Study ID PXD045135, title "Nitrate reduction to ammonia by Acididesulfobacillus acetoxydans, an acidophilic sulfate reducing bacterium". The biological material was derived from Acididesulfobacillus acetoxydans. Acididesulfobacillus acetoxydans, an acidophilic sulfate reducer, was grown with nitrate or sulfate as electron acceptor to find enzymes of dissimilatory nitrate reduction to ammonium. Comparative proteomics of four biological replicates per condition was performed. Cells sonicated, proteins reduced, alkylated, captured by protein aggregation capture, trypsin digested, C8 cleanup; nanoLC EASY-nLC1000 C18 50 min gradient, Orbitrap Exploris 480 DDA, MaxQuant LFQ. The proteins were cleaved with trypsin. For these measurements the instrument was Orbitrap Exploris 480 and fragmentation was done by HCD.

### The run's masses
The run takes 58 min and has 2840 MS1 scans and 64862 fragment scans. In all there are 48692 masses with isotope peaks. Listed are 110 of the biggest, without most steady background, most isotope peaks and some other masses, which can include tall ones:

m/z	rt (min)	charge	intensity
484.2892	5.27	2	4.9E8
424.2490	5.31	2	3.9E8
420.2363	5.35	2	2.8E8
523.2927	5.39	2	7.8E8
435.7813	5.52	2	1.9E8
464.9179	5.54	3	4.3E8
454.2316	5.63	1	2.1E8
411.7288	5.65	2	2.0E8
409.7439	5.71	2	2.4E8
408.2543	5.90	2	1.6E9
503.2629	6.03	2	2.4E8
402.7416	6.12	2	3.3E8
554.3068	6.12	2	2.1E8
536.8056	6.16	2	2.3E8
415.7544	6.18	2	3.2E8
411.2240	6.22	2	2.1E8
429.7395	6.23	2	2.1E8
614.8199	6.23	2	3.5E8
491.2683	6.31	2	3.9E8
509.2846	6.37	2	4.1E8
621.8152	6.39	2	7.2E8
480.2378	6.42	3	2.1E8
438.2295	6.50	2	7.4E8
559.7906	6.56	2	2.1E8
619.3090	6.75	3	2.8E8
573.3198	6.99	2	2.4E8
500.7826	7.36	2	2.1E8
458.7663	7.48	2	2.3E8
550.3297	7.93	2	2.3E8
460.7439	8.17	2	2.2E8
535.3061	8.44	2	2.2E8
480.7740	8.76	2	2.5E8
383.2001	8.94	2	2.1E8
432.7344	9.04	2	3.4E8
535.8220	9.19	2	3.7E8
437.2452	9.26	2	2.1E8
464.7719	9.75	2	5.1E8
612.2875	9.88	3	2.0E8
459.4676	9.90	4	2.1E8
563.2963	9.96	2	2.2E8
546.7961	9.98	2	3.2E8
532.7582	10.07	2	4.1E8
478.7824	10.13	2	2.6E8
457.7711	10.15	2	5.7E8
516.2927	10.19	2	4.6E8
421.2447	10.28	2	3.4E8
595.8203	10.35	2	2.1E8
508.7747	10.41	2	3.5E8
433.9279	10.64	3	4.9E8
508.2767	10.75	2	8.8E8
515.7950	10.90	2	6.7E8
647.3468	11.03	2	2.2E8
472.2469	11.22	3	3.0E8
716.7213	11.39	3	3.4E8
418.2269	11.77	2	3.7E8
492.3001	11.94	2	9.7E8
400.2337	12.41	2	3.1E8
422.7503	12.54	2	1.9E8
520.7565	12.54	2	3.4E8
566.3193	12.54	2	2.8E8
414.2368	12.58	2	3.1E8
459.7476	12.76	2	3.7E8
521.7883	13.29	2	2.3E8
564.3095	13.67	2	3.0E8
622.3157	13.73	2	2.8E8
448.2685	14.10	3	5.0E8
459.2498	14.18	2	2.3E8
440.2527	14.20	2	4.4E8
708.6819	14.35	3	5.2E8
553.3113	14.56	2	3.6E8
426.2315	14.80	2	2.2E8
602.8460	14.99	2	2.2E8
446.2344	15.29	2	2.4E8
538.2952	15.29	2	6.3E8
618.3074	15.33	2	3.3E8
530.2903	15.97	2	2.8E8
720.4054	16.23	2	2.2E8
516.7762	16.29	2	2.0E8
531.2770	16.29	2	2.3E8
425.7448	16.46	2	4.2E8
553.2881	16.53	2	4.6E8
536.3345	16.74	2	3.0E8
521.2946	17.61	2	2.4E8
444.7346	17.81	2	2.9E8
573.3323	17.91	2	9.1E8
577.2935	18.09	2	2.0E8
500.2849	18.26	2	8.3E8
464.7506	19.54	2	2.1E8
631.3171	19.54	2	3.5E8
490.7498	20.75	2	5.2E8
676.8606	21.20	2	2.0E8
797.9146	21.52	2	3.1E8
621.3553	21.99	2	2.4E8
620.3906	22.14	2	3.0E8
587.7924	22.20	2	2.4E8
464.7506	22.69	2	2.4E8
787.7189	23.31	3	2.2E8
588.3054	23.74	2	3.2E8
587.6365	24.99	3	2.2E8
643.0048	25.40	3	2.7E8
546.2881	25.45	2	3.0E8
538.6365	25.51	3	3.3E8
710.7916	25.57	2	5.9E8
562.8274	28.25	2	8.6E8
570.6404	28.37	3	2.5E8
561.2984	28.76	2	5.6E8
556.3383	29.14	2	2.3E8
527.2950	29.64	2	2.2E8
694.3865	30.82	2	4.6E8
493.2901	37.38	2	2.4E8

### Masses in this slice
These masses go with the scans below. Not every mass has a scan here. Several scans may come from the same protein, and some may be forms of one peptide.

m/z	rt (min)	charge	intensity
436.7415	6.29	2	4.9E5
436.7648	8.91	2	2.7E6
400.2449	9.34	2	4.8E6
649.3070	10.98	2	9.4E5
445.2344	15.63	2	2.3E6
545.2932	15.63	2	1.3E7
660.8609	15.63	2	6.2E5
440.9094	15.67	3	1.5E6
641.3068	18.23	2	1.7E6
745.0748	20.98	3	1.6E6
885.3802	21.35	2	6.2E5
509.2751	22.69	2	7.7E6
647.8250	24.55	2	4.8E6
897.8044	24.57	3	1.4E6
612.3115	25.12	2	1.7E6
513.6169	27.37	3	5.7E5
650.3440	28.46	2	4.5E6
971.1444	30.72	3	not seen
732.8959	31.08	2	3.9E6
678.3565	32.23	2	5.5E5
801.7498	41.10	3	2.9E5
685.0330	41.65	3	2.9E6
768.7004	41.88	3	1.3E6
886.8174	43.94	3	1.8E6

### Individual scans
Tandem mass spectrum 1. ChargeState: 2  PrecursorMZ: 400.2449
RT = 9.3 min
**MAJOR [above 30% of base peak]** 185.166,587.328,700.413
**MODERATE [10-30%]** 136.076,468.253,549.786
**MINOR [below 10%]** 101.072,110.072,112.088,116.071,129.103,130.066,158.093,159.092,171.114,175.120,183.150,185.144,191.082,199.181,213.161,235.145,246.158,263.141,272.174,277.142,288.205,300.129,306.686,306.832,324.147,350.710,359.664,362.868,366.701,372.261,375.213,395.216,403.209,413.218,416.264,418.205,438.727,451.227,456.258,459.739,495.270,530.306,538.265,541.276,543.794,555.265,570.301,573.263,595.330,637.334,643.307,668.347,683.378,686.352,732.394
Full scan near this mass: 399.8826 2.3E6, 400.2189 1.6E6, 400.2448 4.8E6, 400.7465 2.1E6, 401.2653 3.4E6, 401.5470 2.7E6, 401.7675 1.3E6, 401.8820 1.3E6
Fragment matches:
101.072 → imm(Q)
112.088 → imm(R-NH3)
158.093 → y1-NH3
171.114 → internal LG
175.120 → y1
185.166 → a2
213.161 → b2
288.205 → y2
300.129 → internal GNQ
350.710 → y6^2
413.218 → internal LGNQ
416.264 → y3
530.306 → y4
570.301 → y5-NH3
587.328 → y5
700.413 → y6
Peptide call: VLGNQIR
Match probability: 99%
Could also be: none

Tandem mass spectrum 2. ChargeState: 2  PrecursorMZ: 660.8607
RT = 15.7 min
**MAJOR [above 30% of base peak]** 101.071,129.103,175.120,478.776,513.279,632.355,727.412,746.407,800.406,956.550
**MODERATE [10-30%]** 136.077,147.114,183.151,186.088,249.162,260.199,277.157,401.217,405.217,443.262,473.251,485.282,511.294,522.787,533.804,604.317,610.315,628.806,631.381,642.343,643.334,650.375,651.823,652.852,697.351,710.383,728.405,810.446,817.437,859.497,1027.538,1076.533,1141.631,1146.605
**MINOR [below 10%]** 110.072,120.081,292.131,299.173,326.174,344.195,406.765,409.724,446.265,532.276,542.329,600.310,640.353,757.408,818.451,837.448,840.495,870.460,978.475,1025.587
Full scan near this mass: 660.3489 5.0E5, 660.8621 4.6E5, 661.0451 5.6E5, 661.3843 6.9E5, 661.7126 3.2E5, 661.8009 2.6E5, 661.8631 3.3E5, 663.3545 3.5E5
Fragment matches:
101.071 → imm(Q)
136.077 → imm(Y)
175.120 → y1
249.162 → a2
277.157 → b2
401.217 → y3
405.217 → b3
522.787 → y8^2
604.317 → y9^2
800.406 → y6-NH3
817.437 → y6
1027.538 → y8-NH3
1146.605 → b9
Peptide call: LYQVPYRPER
Match probability: 99%
Could also be: none

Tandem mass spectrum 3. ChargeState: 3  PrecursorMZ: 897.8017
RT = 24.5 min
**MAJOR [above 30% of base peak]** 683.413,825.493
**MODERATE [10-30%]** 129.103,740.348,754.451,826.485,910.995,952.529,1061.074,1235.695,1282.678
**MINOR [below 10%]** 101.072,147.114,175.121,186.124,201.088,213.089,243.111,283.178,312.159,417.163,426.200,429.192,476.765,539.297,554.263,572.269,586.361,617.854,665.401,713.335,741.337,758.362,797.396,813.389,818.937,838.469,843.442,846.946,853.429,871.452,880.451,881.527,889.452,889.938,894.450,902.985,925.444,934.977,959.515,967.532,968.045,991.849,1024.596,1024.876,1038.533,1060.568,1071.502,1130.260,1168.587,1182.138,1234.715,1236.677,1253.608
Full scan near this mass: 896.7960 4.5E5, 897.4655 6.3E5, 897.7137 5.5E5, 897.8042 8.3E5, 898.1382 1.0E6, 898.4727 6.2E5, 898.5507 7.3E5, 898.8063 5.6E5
Fragment matches:
101.072 → imm(Q)
129.103 → y1-H2O
147.114 → y1
186.124 → internal KG
213.089 → b2-H2O
243.111 → internal NQ
283.178 → internal KGP
312.159 → b3-H2O
426.200 → b4-H2O
429.192 → internal NQW
554.263 → b5-H2O
572.269 → b5
586.361 → y6
665.401 → y7-H2O
683.413 → y7
740.348 → b6-H2O
741.337 → b6-NH3
754.451 → y8
758.362 → b6
825.493 → y9
843.442 → a7
846.946 → y20^2
853.429 → b7-H2O
871.452 → b7
889.452 → b18-H2O^2
889.938 → b18-NH3^2
910.995 → y21^2
925.444 → b19-NH3^2
967.532 → y22^2
1024.596 → y11
1038.533 → b9-H2O
1060.568 → y23^2
1061.074 → y23^2 iso1
1282.678 → y15
Peptide call: ETVNQWLKGPGAQGGGSQAAAPPGTALK
Match probability: 90%
Could also be: none

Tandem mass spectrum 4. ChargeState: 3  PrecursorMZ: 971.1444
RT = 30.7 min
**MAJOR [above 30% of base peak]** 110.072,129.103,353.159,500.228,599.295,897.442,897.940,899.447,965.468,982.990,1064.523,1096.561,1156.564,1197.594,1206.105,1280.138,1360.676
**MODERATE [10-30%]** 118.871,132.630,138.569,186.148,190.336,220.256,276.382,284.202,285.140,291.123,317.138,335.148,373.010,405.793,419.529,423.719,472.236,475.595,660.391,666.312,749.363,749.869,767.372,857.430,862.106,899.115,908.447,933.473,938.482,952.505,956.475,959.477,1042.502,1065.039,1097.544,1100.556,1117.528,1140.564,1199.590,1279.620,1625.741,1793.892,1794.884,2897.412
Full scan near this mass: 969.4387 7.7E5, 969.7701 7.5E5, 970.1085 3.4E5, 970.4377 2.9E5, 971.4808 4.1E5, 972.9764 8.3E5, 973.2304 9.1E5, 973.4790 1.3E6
Fragment matches: no assignments
Peptide call: not identified

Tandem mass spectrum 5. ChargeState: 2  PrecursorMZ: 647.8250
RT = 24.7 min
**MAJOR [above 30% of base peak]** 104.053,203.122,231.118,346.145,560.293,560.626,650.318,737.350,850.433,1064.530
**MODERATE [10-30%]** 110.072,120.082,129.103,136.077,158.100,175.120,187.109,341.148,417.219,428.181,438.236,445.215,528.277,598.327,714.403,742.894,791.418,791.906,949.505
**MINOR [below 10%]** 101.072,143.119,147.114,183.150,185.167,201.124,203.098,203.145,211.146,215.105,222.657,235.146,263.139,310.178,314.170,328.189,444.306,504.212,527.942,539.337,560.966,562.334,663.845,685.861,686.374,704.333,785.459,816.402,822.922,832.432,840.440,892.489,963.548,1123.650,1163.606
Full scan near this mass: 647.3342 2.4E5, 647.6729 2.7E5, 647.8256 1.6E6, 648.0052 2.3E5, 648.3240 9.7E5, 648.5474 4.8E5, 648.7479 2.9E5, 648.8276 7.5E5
Fragment matches:
101.072 → imm(Q)
104.053 → imm(M)
129.103 → y1-H2O
136.077 → imm(Y)
147.114 → y1
187.109 → internal VD-CO
201.124 → internal LS
203.122 → a2
215.105 → internal VD
231.118 → b2
310.178 → y2
314.170 → internal VDV
328.189 → internal DVL
341.148 → internal PDQ
346.145 → b3
417.219 → a4
428.181 → internal SPDQ
438.236 → y3
445.215 → b4
504.212 → internal PDQY
650.318 → y5
737.350 → y6
832.432 → y7-H2O
850.433 → y7
949.505 → y8
1064.530 → y9
1163.606 → y10
Peptide call: MVDVLSPDQYK
Match probability: 99%
Could also be: none

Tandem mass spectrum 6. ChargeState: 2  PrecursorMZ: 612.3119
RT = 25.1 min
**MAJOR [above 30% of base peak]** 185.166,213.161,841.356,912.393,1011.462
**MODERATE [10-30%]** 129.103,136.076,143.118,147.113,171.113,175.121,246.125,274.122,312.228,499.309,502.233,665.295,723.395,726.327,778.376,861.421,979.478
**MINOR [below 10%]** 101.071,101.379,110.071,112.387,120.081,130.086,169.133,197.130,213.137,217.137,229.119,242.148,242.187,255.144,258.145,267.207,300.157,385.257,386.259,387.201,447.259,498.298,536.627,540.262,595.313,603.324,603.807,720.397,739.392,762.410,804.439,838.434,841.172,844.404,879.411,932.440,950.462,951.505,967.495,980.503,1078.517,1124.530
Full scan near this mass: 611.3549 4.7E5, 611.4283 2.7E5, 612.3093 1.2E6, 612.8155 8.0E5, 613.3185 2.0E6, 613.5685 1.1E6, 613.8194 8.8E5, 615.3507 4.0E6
Fragment matches:
120.081 → imm(F)
143.118 → internal VA-CO
171.113 → internal VA
175.121 → y1
185.166 → a2
213.161 → b2
312.228 → b3
498.298 → b5
540.262 → y4
595.313 → b6-H2O
726.327 → y6
841.356 → y7
912.393 → y8
1011.462 → y9
Peptide call: VLVADDASFMR
Match probability: 99%
Could also be: none

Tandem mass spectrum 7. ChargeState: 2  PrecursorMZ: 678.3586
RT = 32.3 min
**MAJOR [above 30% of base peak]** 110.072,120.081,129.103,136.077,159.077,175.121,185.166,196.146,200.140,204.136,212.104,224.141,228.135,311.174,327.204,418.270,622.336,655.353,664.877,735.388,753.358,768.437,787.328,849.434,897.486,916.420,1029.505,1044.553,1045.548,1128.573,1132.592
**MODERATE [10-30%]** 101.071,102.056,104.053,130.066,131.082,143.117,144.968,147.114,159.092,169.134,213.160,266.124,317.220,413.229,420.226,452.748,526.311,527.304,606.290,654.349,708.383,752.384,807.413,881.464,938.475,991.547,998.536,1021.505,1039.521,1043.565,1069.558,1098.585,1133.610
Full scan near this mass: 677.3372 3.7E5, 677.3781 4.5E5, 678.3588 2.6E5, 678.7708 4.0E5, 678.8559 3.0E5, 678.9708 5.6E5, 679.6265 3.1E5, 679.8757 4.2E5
Fragment matches:
120.081 → imm(F)
136.077 → imm(Y)
175.121 → y1
200.140 → a2
228.135 → b2
327.204 → b3
420.226 → y4
606.290 → y6
753.358 → y7
916.420 → y8
1029.505 → y9
1128.573 → y10
Peptide call: NIVLYFADTSGR
Match probability: 99%
Could also be: none
Probably co-isolated: SALPNSEILIHQPLIGGHGLSGQATEIEIHTR, 5+, precursor 678.57. Ions: b2 159.077, y3 413.229, y4 526.311, y5 655.353, y6 768.437, y7 897.486, y8 998.536

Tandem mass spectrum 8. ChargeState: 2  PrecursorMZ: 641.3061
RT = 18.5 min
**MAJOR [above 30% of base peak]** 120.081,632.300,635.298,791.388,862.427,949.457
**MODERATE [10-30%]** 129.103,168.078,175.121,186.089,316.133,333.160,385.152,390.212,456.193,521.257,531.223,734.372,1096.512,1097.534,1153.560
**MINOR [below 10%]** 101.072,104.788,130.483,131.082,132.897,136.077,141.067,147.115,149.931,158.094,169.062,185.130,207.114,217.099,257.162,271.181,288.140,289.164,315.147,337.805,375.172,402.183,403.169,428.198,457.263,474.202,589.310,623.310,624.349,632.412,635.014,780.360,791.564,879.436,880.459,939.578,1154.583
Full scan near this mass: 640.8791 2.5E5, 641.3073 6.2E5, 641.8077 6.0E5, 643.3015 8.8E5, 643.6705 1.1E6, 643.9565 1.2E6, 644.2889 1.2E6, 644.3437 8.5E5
Fragment matches:
101.072 → a1
120.081 → imm(F)
158.094 → a2
168.078 → b2-H2O
169.062 → b2-NH3
175.121 → y1
186.089 → b2
289.164 → y3
315.147 → b3-H2O
316.133 → b3-NH3
333.160 → b3
390.212 → y4
402.183 → b4-H2O
403.169 → b4-NH3
474.202 → b5-NH3
521.257 → y5
531.223 → b6-NH3
632.300 → precursor-H2O^2
635.298 → y6
734.372 → y7
791.388 → y8
862.427 → y9
949.457 → y10
1153.560 → y12
Peptide call: QGFSAGVNMTGGR
Match probability: 99%
Could also be: none

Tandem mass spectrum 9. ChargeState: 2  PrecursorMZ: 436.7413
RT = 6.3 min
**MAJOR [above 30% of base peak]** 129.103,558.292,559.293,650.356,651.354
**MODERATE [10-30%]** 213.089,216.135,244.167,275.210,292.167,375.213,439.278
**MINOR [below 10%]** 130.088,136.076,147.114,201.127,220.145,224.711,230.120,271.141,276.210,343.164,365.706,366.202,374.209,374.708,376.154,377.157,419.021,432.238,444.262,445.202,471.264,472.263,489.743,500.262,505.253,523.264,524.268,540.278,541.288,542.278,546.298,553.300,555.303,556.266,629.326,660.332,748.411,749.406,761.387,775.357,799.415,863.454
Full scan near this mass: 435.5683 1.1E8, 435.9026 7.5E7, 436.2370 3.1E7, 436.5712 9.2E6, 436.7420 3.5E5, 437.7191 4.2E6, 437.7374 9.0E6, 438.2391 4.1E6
Fragment matches:
129.103 → y1-H2O
130.088 → y1-NH3
147.114 → y1
201.127 → b2
244.167 → y2
500.262 → b4
629.326 → b5
Peptide call: SIK(+42.01)EEPK
Match probability: 40%
Could also be: other, probability 60%

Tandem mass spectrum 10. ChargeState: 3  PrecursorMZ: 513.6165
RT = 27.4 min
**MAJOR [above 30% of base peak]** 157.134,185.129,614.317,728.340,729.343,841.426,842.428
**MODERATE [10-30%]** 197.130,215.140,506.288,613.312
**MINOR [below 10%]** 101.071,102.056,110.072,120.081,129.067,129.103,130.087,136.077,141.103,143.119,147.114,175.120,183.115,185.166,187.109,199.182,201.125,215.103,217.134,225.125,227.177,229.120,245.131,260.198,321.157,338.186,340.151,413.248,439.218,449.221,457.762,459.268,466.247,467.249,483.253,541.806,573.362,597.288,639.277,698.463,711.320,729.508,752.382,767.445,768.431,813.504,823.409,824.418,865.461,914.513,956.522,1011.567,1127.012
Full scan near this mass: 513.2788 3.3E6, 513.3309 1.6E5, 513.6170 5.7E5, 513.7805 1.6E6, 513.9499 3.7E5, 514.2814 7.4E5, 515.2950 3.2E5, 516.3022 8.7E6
Fragment matches:
101.071 → imm(Q)
102.056 → a1
110.072 → imm(H)
120.081 → imm(F)
129.103 → y1-H2O
130.087 → y1-NH3
147.114 → y1
215.140 → a2
225.125 → b2-H2O
260.198 → y2
340.151 → b3-H2O
439.218 → b4-H2O
457.762 → y7^2
506.288 → y8^2
541.806 → y9^2
767.445 → y6
914.513 → y7
1011.567 → y8
Peptide call: EIDVAPFQEHLLK
Match probability: 90%
Could also be: none
Probably co-isolated: AILDFQYR, 2+, precursor 513.28. Ions: y1 175.120, b2 185.129, y2 338.186, y3 466.247, y4 613.312, y5 728.340, y6 841.426

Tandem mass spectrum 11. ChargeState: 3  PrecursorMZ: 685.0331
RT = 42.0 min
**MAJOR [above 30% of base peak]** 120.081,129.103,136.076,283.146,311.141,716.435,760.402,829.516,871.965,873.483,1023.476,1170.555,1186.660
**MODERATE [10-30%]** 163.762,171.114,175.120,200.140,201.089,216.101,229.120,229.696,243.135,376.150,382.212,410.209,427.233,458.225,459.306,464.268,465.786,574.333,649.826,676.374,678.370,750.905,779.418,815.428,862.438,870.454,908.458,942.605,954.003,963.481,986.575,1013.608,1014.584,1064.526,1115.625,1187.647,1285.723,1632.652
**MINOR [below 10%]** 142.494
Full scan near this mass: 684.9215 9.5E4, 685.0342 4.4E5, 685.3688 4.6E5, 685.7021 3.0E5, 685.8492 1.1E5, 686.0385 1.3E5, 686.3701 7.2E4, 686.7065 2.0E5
Fragment matches:
120.081 → imm(F)
129.103 → y1-H2O
136.076 → imm(Y)
201.089 → internal AE
216.101 → internal NT
243.135 → internal LE
283.146 → a2
311.141 → b2
458.225 → internal LENT
459.306 → y4
574.333 → y5
750.905 → y14^2
760.402 → y7
815.428 → y15^2
871.965 → y16^2
873.483 → y8
954.003 → b17^2
986.575 → y9
1115.625 → y10
1186.660 → y11
1285.723 → y12
Peptide call: FYLENTVAEILGEDGRVK
Match probability: 99%
Could also be: none
Probably co-isolated: LGANAILGVSLAAAK, 2+, precursor 684.92. Ions: b2 171.114, b5 427.233, y8 716.435, y9 829.516, y10 942.605

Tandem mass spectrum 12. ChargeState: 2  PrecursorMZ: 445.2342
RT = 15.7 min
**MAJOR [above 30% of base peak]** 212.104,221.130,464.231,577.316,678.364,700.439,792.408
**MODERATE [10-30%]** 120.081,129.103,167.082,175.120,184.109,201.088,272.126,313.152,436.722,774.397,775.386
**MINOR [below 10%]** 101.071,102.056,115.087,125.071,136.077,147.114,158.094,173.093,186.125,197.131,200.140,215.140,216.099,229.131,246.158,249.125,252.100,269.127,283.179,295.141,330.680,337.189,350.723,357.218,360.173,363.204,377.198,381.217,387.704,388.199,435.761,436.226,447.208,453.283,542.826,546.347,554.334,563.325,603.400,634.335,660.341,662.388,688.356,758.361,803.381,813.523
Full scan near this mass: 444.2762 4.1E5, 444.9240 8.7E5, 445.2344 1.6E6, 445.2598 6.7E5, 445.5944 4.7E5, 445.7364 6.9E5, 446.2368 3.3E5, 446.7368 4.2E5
Fragment matches:
158.094 → y1-NH3
175.120 → y1
184.109 → a2
197.131 → internal TL-H2O
212.104 → b2
215.140 → internal TL
216.099 → internal NT
229.131 → y2-NH3
246.158 → y2
295.141 → b3-H2O
313.152 → b3
330.680 → y6-H2O^2
360.173 → y3-NH3
377.198 → y3
387.704 → y7-H2O^2
436.226 → precursor-H2O^2
436.722 → precursor-NH3^2
447.208 → y4-NH3
464.231 → y4
577.316 → y5
678.364 → y6
774.397 → y7-H2O
775.386 → y7-NH3
792.408 → y7
Peptide call: PNTLSMAR
Match probability: 99%
Could also be: none

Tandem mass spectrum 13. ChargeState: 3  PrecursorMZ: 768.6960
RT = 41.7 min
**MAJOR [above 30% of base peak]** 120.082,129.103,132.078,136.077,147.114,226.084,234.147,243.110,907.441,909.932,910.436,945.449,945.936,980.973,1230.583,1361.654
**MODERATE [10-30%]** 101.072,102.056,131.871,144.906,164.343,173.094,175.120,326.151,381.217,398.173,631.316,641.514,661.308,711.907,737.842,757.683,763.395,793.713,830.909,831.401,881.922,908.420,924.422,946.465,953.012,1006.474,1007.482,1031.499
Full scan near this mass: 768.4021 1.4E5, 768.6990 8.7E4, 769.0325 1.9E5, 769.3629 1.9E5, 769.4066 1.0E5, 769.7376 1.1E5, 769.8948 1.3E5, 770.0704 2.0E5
Fragment matches:
101.072 → imm(Q)
102.056 → imm(E)
120.082 → imm(F)
129.103 → y1-H2O
136.077 → imm(Y)
147.114 → y1
173.094 → internal TA
226.084 → b2-NH3
234.147 → y2
243.110 → b2
326.151 → b3-H2O
381.217 → y3
398.173 → b4-NH3
631.316 → y5
737.842 → y12^2
830.909 → y14^2
907.441 → y7
909.932 → y16^2
910.436 → y16^2 iso1
945.449 → y17^2
980.973 → y18^2
1006.474 → y8
1007.482 → y8 iso1
1031.499 → y19^2
1230.583 → y10
1361.654 → y11
Peptide call: NQTAAGTADIMSHVFESYFSK
Match probability: 99%
Could also be: none

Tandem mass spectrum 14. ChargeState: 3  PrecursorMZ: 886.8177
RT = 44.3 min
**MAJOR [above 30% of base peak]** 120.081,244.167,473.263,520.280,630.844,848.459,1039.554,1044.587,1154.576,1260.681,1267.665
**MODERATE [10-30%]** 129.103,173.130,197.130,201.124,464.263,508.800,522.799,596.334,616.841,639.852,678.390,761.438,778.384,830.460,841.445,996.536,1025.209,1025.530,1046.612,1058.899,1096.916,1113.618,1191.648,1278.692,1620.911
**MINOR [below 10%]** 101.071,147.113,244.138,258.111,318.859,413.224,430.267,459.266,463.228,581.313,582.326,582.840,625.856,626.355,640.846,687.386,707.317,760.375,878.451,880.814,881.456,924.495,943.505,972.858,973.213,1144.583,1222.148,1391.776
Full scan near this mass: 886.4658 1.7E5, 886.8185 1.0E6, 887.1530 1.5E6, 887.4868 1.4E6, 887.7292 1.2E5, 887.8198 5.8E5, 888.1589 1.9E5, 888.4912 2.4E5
Fragment matches:
120.081 → imm(F)
129.103 → a2
147.113 → y1
173.130 → internal SL-CO
197.130 → internal PV
201.124 → internal SL
244.167 → y2
430.267 → y4
464.263 → b5
473.263 → b10^2
520.280 → y9^2
522.799 → b11^2
596.334 → b12^2
630.844 → b13-H2O^2
639.852 → b13^2
678.390 → y6
687.386 → b14-H2O^2
761.438 → b8
830.460 → b9-H2O
841.445 → y7
848.459 → b9
880.814 → precursor-H2O^3
924.495 → y8-H2O
1039.554 → y9
1044.587 → b11
1154.576 → y10
1191.648 → b12
1260.681 → b13-H2O
1267.665 → y11
1278.692 → b13
1391.776 → b14
Peptide call: VGIGHPSLSPVFSILDPTYTFSVPK
Match probability: 99%
Could also be: none

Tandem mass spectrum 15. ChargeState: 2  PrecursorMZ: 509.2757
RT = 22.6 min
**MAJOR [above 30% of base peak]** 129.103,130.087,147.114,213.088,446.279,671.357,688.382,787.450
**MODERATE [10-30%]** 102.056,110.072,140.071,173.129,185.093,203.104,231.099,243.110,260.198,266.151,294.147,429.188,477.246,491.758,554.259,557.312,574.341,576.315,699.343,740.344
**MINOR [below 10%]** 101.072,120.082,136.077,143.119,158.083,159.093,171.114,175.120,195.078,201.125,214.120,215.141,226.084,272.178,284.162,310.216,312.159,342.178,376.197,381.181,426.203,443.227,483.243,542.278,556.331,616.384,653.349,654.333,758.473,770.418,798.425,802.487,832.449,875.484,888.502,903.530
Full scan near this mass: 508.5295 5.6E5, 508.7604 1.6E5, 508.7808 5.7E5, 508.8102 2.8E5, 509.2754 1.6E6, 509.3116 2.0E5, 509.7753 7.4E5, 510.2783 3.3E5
Fragment matches:
101.072 → imm(Q)
102.056 → a1
129.103 → y1-H2O
130.087 → y1-NH3
147.114 → y1
159.093 → imm(W)
173.129 → internal TV-CO
201.125 → internal TV
203.104 → a2
213.088 → b2-H2O
214.120 → internal VN
231.099 → b2
243.110 → internal NQ
260.198 → y2
312.159 → b3-H2O
342.178 → internal VNQ
426.203 → b4-H2O
429.188 → internal NQW
443.227 → internal TVNQ
446.279 → y3
542.278 → internal NQWL
554.259 → b5-H2O
556.331 → y4-H2O
557.312 → y4-NH3
574.341 → y4
671.357 → y5-NH3
688.382 → y5
740.344 → b6-H2O
770.418 → y6-NH3
787.450 → y6
888.502 → y7
Peptide call: ETVNQWLK
Match probability: 99%
Could also be: none
Probably co-isolated: LTLLVTGGSR, 2+, precursor 508.81. Ions: y1 175.120, b2 215.141, y4 376.197, y5 477.246, y6 576.315, y8 802.487, y9 903.530

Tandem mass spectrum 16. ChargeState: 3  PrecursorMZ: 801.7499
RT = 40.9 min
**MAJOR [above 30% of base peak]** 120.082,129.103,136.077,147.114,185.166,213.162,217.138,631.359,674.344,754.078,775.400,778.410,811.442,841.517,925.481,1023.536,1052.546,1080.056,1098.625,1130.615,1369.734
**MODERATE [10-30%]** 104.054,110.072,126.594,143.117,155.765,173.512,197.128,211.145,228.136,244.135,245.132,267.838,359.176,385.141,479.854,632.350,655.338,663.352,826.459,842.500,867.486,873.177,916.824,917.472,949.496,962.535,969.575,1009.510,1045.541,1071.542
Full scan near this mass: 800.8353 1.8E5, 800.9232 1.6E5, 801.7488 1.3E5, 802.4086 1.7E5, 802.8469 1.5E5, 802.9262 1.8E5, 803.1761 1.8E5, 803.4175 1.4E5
Fragment matches:
104.054 → imm(M)
120.082 → imm(F)
129.103 → y1-H2O
136.077 → imm(Y)
147.114 → y1
217.138 → a2
245.132 → b2
359.176 → b3
778.410 → y7
925.481 → y8
949.496 → y16^2
1052.546 → b8
1071.542 → y18-NH3^2
1080.056 → y18^2
Peptide call: MLNFNYRIPTEVFFGEGQLK
Match probability: 90%
Could also be: none

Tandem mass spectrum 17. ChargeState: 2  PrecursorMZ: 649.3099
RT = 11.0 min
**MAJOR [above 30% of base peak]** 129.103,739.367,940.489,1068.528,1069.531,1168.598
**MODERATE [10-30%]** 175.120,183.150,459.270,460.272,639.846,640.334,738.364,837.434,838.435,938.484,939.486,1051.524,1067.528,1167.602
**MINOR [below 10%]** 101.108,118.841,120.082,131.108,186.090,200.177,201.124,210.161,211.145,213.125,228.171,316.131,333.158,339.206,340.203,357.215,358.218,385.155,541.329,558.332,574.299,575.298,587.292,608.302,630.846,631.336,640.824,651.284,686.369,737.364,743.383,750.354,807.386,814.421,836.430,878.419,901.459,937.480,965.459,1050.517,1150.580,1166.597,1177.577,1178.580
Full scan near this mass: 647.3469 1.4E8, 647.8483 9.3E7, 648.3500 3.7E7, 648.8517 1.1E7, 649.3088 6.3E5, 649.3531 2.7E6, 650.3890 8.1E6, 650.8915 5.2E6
Relative to scan 8, the neutral mass is about 16.01 Da heavier. Recurring here: scan 8's b2, b3 and y1. Shifted by that mass: scan 8's y8 to 807.386, y9 to 878.419, y10 to 965.459.
Fragment matches:
120.082 → imm(F)
175.120 → y1
186.090 → b2
316.131 → b3-NH3
333.158 → b3
587.292 → y6-CH4SO
651.284 → y6
743.383 → y8-CH4SO
750.354 → y7
807.386 → y8
814.421 → y9-CH4SO
878.419 → y9
901.459 → y10-CH4SO
965.459 → y10
Peptide call: QGFSAGVNM(+15.99)TGGR
Match probability: 90%
Could also be: none

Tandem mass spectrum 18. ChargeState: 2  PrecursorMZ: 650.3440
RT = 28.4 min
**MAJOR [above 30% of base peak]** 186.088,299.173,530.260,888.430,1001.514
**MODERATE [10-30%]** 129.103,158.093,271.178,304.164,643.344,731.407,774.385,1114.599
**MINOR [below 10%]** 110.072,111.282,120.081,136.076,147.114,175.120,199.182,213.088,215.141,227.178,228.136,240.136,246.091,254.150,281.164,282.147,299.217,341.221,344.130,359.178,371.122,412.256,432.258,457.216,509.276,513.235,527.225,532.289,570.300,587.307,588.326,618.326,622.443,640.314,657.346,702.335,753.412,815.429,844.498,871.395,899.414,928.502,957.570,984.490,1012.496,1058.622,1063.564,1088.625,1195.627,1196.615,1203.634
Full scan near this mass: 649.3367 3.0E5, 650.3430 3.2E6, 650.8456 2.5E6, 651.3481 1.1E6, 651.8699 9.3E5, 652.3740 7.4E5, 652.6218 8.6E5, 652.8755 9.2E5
Fragment matches:
158.093 → a2
175.120 → y1
186.088 → b2
199.182 → internal LI-CO
227.178 → internal LI
228.136 → internal IN
246.091 → internal NM
271.178 → a3
281.164 → b3-H2O
282.147 → b3-NH3
299.173 → b3
304.164 → y2
341.221 → internal LIN
359.178 → internal INM
412.256 → b4
509.276 → b5-NH3
513.235 → y4-NH3
530.260 → y4
640.314 → b6-NH3
643.344 → y5
657.346 → b6
774.385 → y6
871.395 → y7-NH3
888.430 → y7
984.490 → y8-NH3
1001.514 → y8
1114.599 → y9
Peptide call: NALINMIPEER
Match probability: 99%
Could also be: none

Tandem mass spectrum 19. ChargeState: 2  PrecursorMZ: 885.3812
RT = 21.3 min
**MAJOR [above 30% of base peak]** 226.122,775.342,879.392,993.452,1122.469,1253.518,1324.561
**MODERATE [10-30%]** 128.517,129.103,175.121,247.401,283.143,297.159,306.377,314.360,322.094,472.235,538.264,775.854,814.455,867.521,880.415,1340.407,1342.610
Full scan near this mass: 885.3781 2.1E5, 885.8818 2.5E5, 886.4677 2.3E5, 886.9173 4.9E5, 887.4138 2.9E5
Fragment matches:
175.121 → y1
226.122 → internal PQ
283.143 → internal GPQ
297.159 → internal PQA
538.264 → y4
775.342 → y13^2
879.392 → y7
993.452 → y8
1122.469 → y9
1253.518 → y10
1324.561 → y11
Peptide call: YGPQAMENPEDYEAR
Match probability: 99%
Could also be: none

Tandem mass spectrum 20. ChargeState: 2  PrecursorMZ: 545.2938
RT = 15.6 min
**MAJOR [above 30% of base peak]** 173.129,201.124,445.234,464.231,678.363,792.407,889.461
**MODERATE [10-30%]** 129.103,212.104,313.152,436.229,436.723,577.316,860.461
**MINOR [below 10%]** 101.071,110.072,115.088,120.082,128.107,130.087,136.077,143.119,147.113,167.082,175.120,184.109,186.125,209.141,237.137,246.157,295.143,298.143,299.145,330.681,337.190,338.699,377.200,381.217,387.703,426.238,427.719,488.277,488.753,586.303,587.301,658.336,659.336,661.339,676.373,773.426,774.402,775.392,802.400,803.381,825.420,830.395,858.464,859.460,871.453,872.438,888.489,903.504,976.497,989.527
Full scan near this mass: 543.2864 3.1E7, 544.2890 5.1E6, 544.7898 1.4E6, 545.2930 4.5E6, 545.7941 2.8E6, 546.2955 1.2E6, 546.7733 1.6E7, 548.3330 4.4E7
Against scan 12, the neutral mass is about 200.12 Da heavier. The two peak together, so the shorter may have broken off the longer in the ion source. Shared peaks include that scan's y1, y2, y3, y4, y5, y6 and y7.
Fragment matches:
173.129 → a2
175.120 → y1
184.109 → internal PN-CO
201.124 → b2
212.104 → internal PN
246.157 → y2
295.143 → internal PNT-H2O
313.152 → internal PNT
330.681 → y6-H2O^2
377.200 → y3
387.703 → y7-H2O^2
426.238 → internal PNTL
436.229 → y8-H2O^2
436.723 → y8-NH3^2
445.234 → y8^2
464.231 → y4
577.316 → y5
661.339 → y6-NH3
678.363 → y6
774.402 → y7-H2O
792.407 → y7
871.453 → y8-H2O
872.438 → y8-NH3
889.461 → y8
Peptide call: TVPNTLSMAR
Match probability: 99%
Could also be: none

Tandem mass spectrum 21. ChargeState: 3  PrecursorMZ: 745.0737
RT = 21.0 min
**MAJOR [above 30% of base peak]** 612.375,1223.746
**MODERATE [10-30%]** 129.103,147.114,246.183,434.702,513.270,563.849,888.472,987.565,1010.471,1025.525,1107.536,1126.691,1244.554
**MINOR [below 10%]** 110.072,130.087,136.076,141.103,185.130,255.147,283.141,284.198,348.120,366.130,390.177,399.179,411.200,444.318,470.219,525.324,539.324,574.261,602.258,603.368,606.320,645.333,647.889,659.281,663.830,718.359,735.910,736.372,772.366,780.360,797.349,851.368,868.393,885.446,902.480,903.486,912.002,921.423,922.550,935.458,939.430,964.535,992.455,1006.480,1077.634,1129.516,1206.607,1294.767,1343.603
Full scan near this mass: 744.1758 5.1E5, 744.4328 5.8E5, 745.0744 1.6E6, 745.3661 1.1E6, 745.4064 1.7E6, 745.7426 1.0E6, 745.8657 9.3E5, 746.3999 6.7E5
Fragment matches:
129.103 → y1-H2O
130.087 → y1-NH3
147.114 → y1
185.130 → internal AL
255.147 → a4
283.141 → b4
411.200 → b5
444.318 → y4
563.849 → y11^2
603.368 → y12-H2O^2
612.375 → y12^2
647.889 → y13^2
797.349 → b10
851.368 → b11-NH3
868.393 → b11
903.486 → y20-NH3^2
912.002 → y20^2
921.423 → b12-H2O
939.430 → b12
992.455 → b13-H2O
1010.471 → b13
1107.536 → b14
1126.691 → y11
1223.746 → y12
1244.554 → b16-NH3
1294.767 → y13
Peptide call: GPGAQGGGSQAAAPPGTALKDIAIK
Match probability: 85%
Could also be: other, probability 15%
Probably co-isolated: YDSVHGILEDDVK, 2+, precursor 745.37. Ions: y2 246.183, b3 366.130, b5 602.258, b6 659.281, y6 718.359, b7 772.366, b8 885.446, y8 888.472, y9 1025.525, b10 1129.516

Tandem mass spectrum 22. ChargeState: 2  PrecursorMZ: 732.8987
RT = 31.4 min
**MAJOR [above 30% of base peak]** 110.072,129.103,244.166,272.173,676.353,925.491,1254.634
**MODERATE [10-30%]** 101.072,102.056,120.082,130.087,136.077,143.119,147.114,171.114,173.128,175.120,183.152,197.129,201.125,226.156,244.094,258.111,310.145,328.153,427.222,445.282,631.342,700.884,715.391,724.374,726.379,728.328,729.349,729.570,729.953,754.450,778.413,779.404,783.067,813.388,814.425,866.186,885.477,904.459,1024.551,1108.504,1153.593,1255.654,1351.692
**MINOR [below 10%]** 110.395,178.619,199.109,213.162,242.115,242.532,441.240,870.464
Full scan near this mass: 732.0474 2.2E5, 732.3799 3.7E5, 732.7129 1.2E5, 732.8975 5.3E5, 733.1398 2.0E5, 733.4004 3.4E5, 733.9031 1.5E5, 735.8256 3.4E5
Against scan 16, this peptide measures about 938.45 Da lighter. Recurring here: scan 16's y1, y7 and y8.
Fragment matches:
101.072 → imm(Q)
102.056 → imm(E)
120.082 → imm(F)
129.103 → y1-H2O
130.087 → y1-NH3
147.114 → y1
183.152 → a2
244.094 → internal GEG
328.153 → internal PTE
427.222 → internal PTEV
441.240 → b4
445.282 → y4
631.342 → y6
676.353 → y12^2
724.374 → precursor-NH3^2
778.413 → y7
925.491 → y8
1024.551 → y9
1153.593 → y10
1254.634 → y11
1351.692 → y12
Peptide call: IPTEVFFGEGQLK
Match probability: 99%
Could also be: none

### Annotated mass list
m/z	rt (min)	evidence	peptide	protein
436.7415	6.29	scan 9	SIK(+42.01)EEPK (only a guess)	Uncharacterized protein (A0A8S0Y0N5), if the peptide is right
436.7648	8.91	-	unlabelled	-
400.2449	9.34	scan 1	VLGNQIR	Alcohol dehydrogenase, iron-type, conserved site (A0A8S0W1X7)
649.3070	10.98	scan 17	QGFSAGVNM(+15.99)TGGR	NADH-dependent phenylglyoxylate dehydrogenase subunit epsilon (A0A8S0X4C0)
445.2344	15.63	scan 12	PNTLSMAR	Sporulation and spore germination (A0A8S0WKP5)
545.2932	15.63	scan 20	TVPNTLSMAR	Sporulation and spore germination (A0A8S0WKP5)
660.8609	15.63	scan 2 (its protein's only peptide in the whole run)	LYQVPYRPER	Uncharacterized protein (A0A8S0W588) (rests on one peptide)
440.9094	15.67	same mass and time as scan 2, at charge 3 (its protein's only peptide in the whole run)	LYQVPYRPER	Uncharacterized protein (A0A8S0W588) (rests on one peptide)
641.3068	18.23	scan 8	QGFSAGVNMTGGR	NADH-dependent phenylglyoxylate dehydrogenase subunit epsilon (A0A8S0X4C0)
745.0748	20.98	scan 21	GPGAQGGGSQAAAPPGTALKDIAIK	Sporulation and spore germination (A0A8S0WKP5)
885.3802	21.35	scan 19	YGPQAMENPEDYEAR	Alcohol dehydrogenase, iron-type, conserved site (A0A8S0W1X7)
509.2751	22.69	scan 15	ETVNQWLK	Sporulation and spore germination (A0A8S0WKP5)
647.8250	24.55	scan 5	MVDVLSPDQYK	Uncharacterized protein (A0A8S0Y0N5)
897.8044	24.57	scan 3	ETVNQWLKGPGAQGGGSQAAAPPGTALK	Sporulation and spore germination (A0A8S0WKP5)
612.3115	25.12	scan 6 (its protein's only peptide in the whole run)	VLVADDASFMR	Stage 0 sporulation protein A homolog (A0A8S0WX13) (rests on one peptide)
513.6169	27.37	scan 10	EIDVAPFQEHLLK	NADH-dependent phenylglyoxylate dehydrogenase subunit epsilon (A0A8S0X4C0)
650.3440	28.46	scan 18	NALINMIPEER	Uncharacterized protein (A0A8S0Y0N5)
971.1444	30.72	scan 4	unlabelled	-
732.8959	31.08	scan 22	IPTEVFFGEGQLK	Alcohol dehydrogenase, iron-type, conserved site (A0A8S0W1X7)
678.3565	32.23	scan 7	NIVLYFADTSGR	Sporulation and spore germination (A0A8S0WKP5)
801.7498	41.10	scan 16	MLNFNYRIPTEVFFGEGQLK	Alcohol dehydrogenase, iron-type, conserved site (A0A8S0W1X7)
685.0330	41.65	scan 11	FYLENTVAEILGEDGRVK	NADH-dependent phenylglyoxylate dehydrogenase subunit epsilon (A0A8S0X4C0)
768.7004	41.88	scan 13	NQTAAGTADIMSHVFESYFSK	Alcohol dehydrogenase, iron-type, conserved site (A0A8S0W1X7)
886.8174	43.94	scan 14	VGIGHPSLSPVFSILDPTYTFSVPK	Alcohol dehydrogenase, iron-type, conserved site (A0A8S0W1X7)

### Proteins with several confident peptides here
- Scans 1, 13, 14, 16, 19 and 22: 6 peptides of Alcohol dehydrogenase, iron-type, conserved site (DEACI_0748, A0A8S0W1X7). These scans cover residues 1-27, 161-206 and 227-241 of its 387 residues.
- Scans 3, 7, 12, 15, 20 and 21: 6 peptides of Sporulation and spore germination (DEACI_0140, A0A8S0WKP5). These scans cover residues 72-83 and 91-133 of its 307 residues.
- Scans 5 and 18: 2 peptides of Uncharacterized protein (DEACI_4150, A0A8S0Y0N5). These scans cover residues 44-54 and 70-80 of its 115 residues. Scan 9 may belong here too.
- Scans 8, 10, 11 and 17: 3 peptides of NADH-dependent phenylglyoxylate dehydrogenase subunit epsilon (DEACI_1343, A0A8S0X4C0). These scans cover residues 200-217, 298-310 and 387-399 of its 426 residues.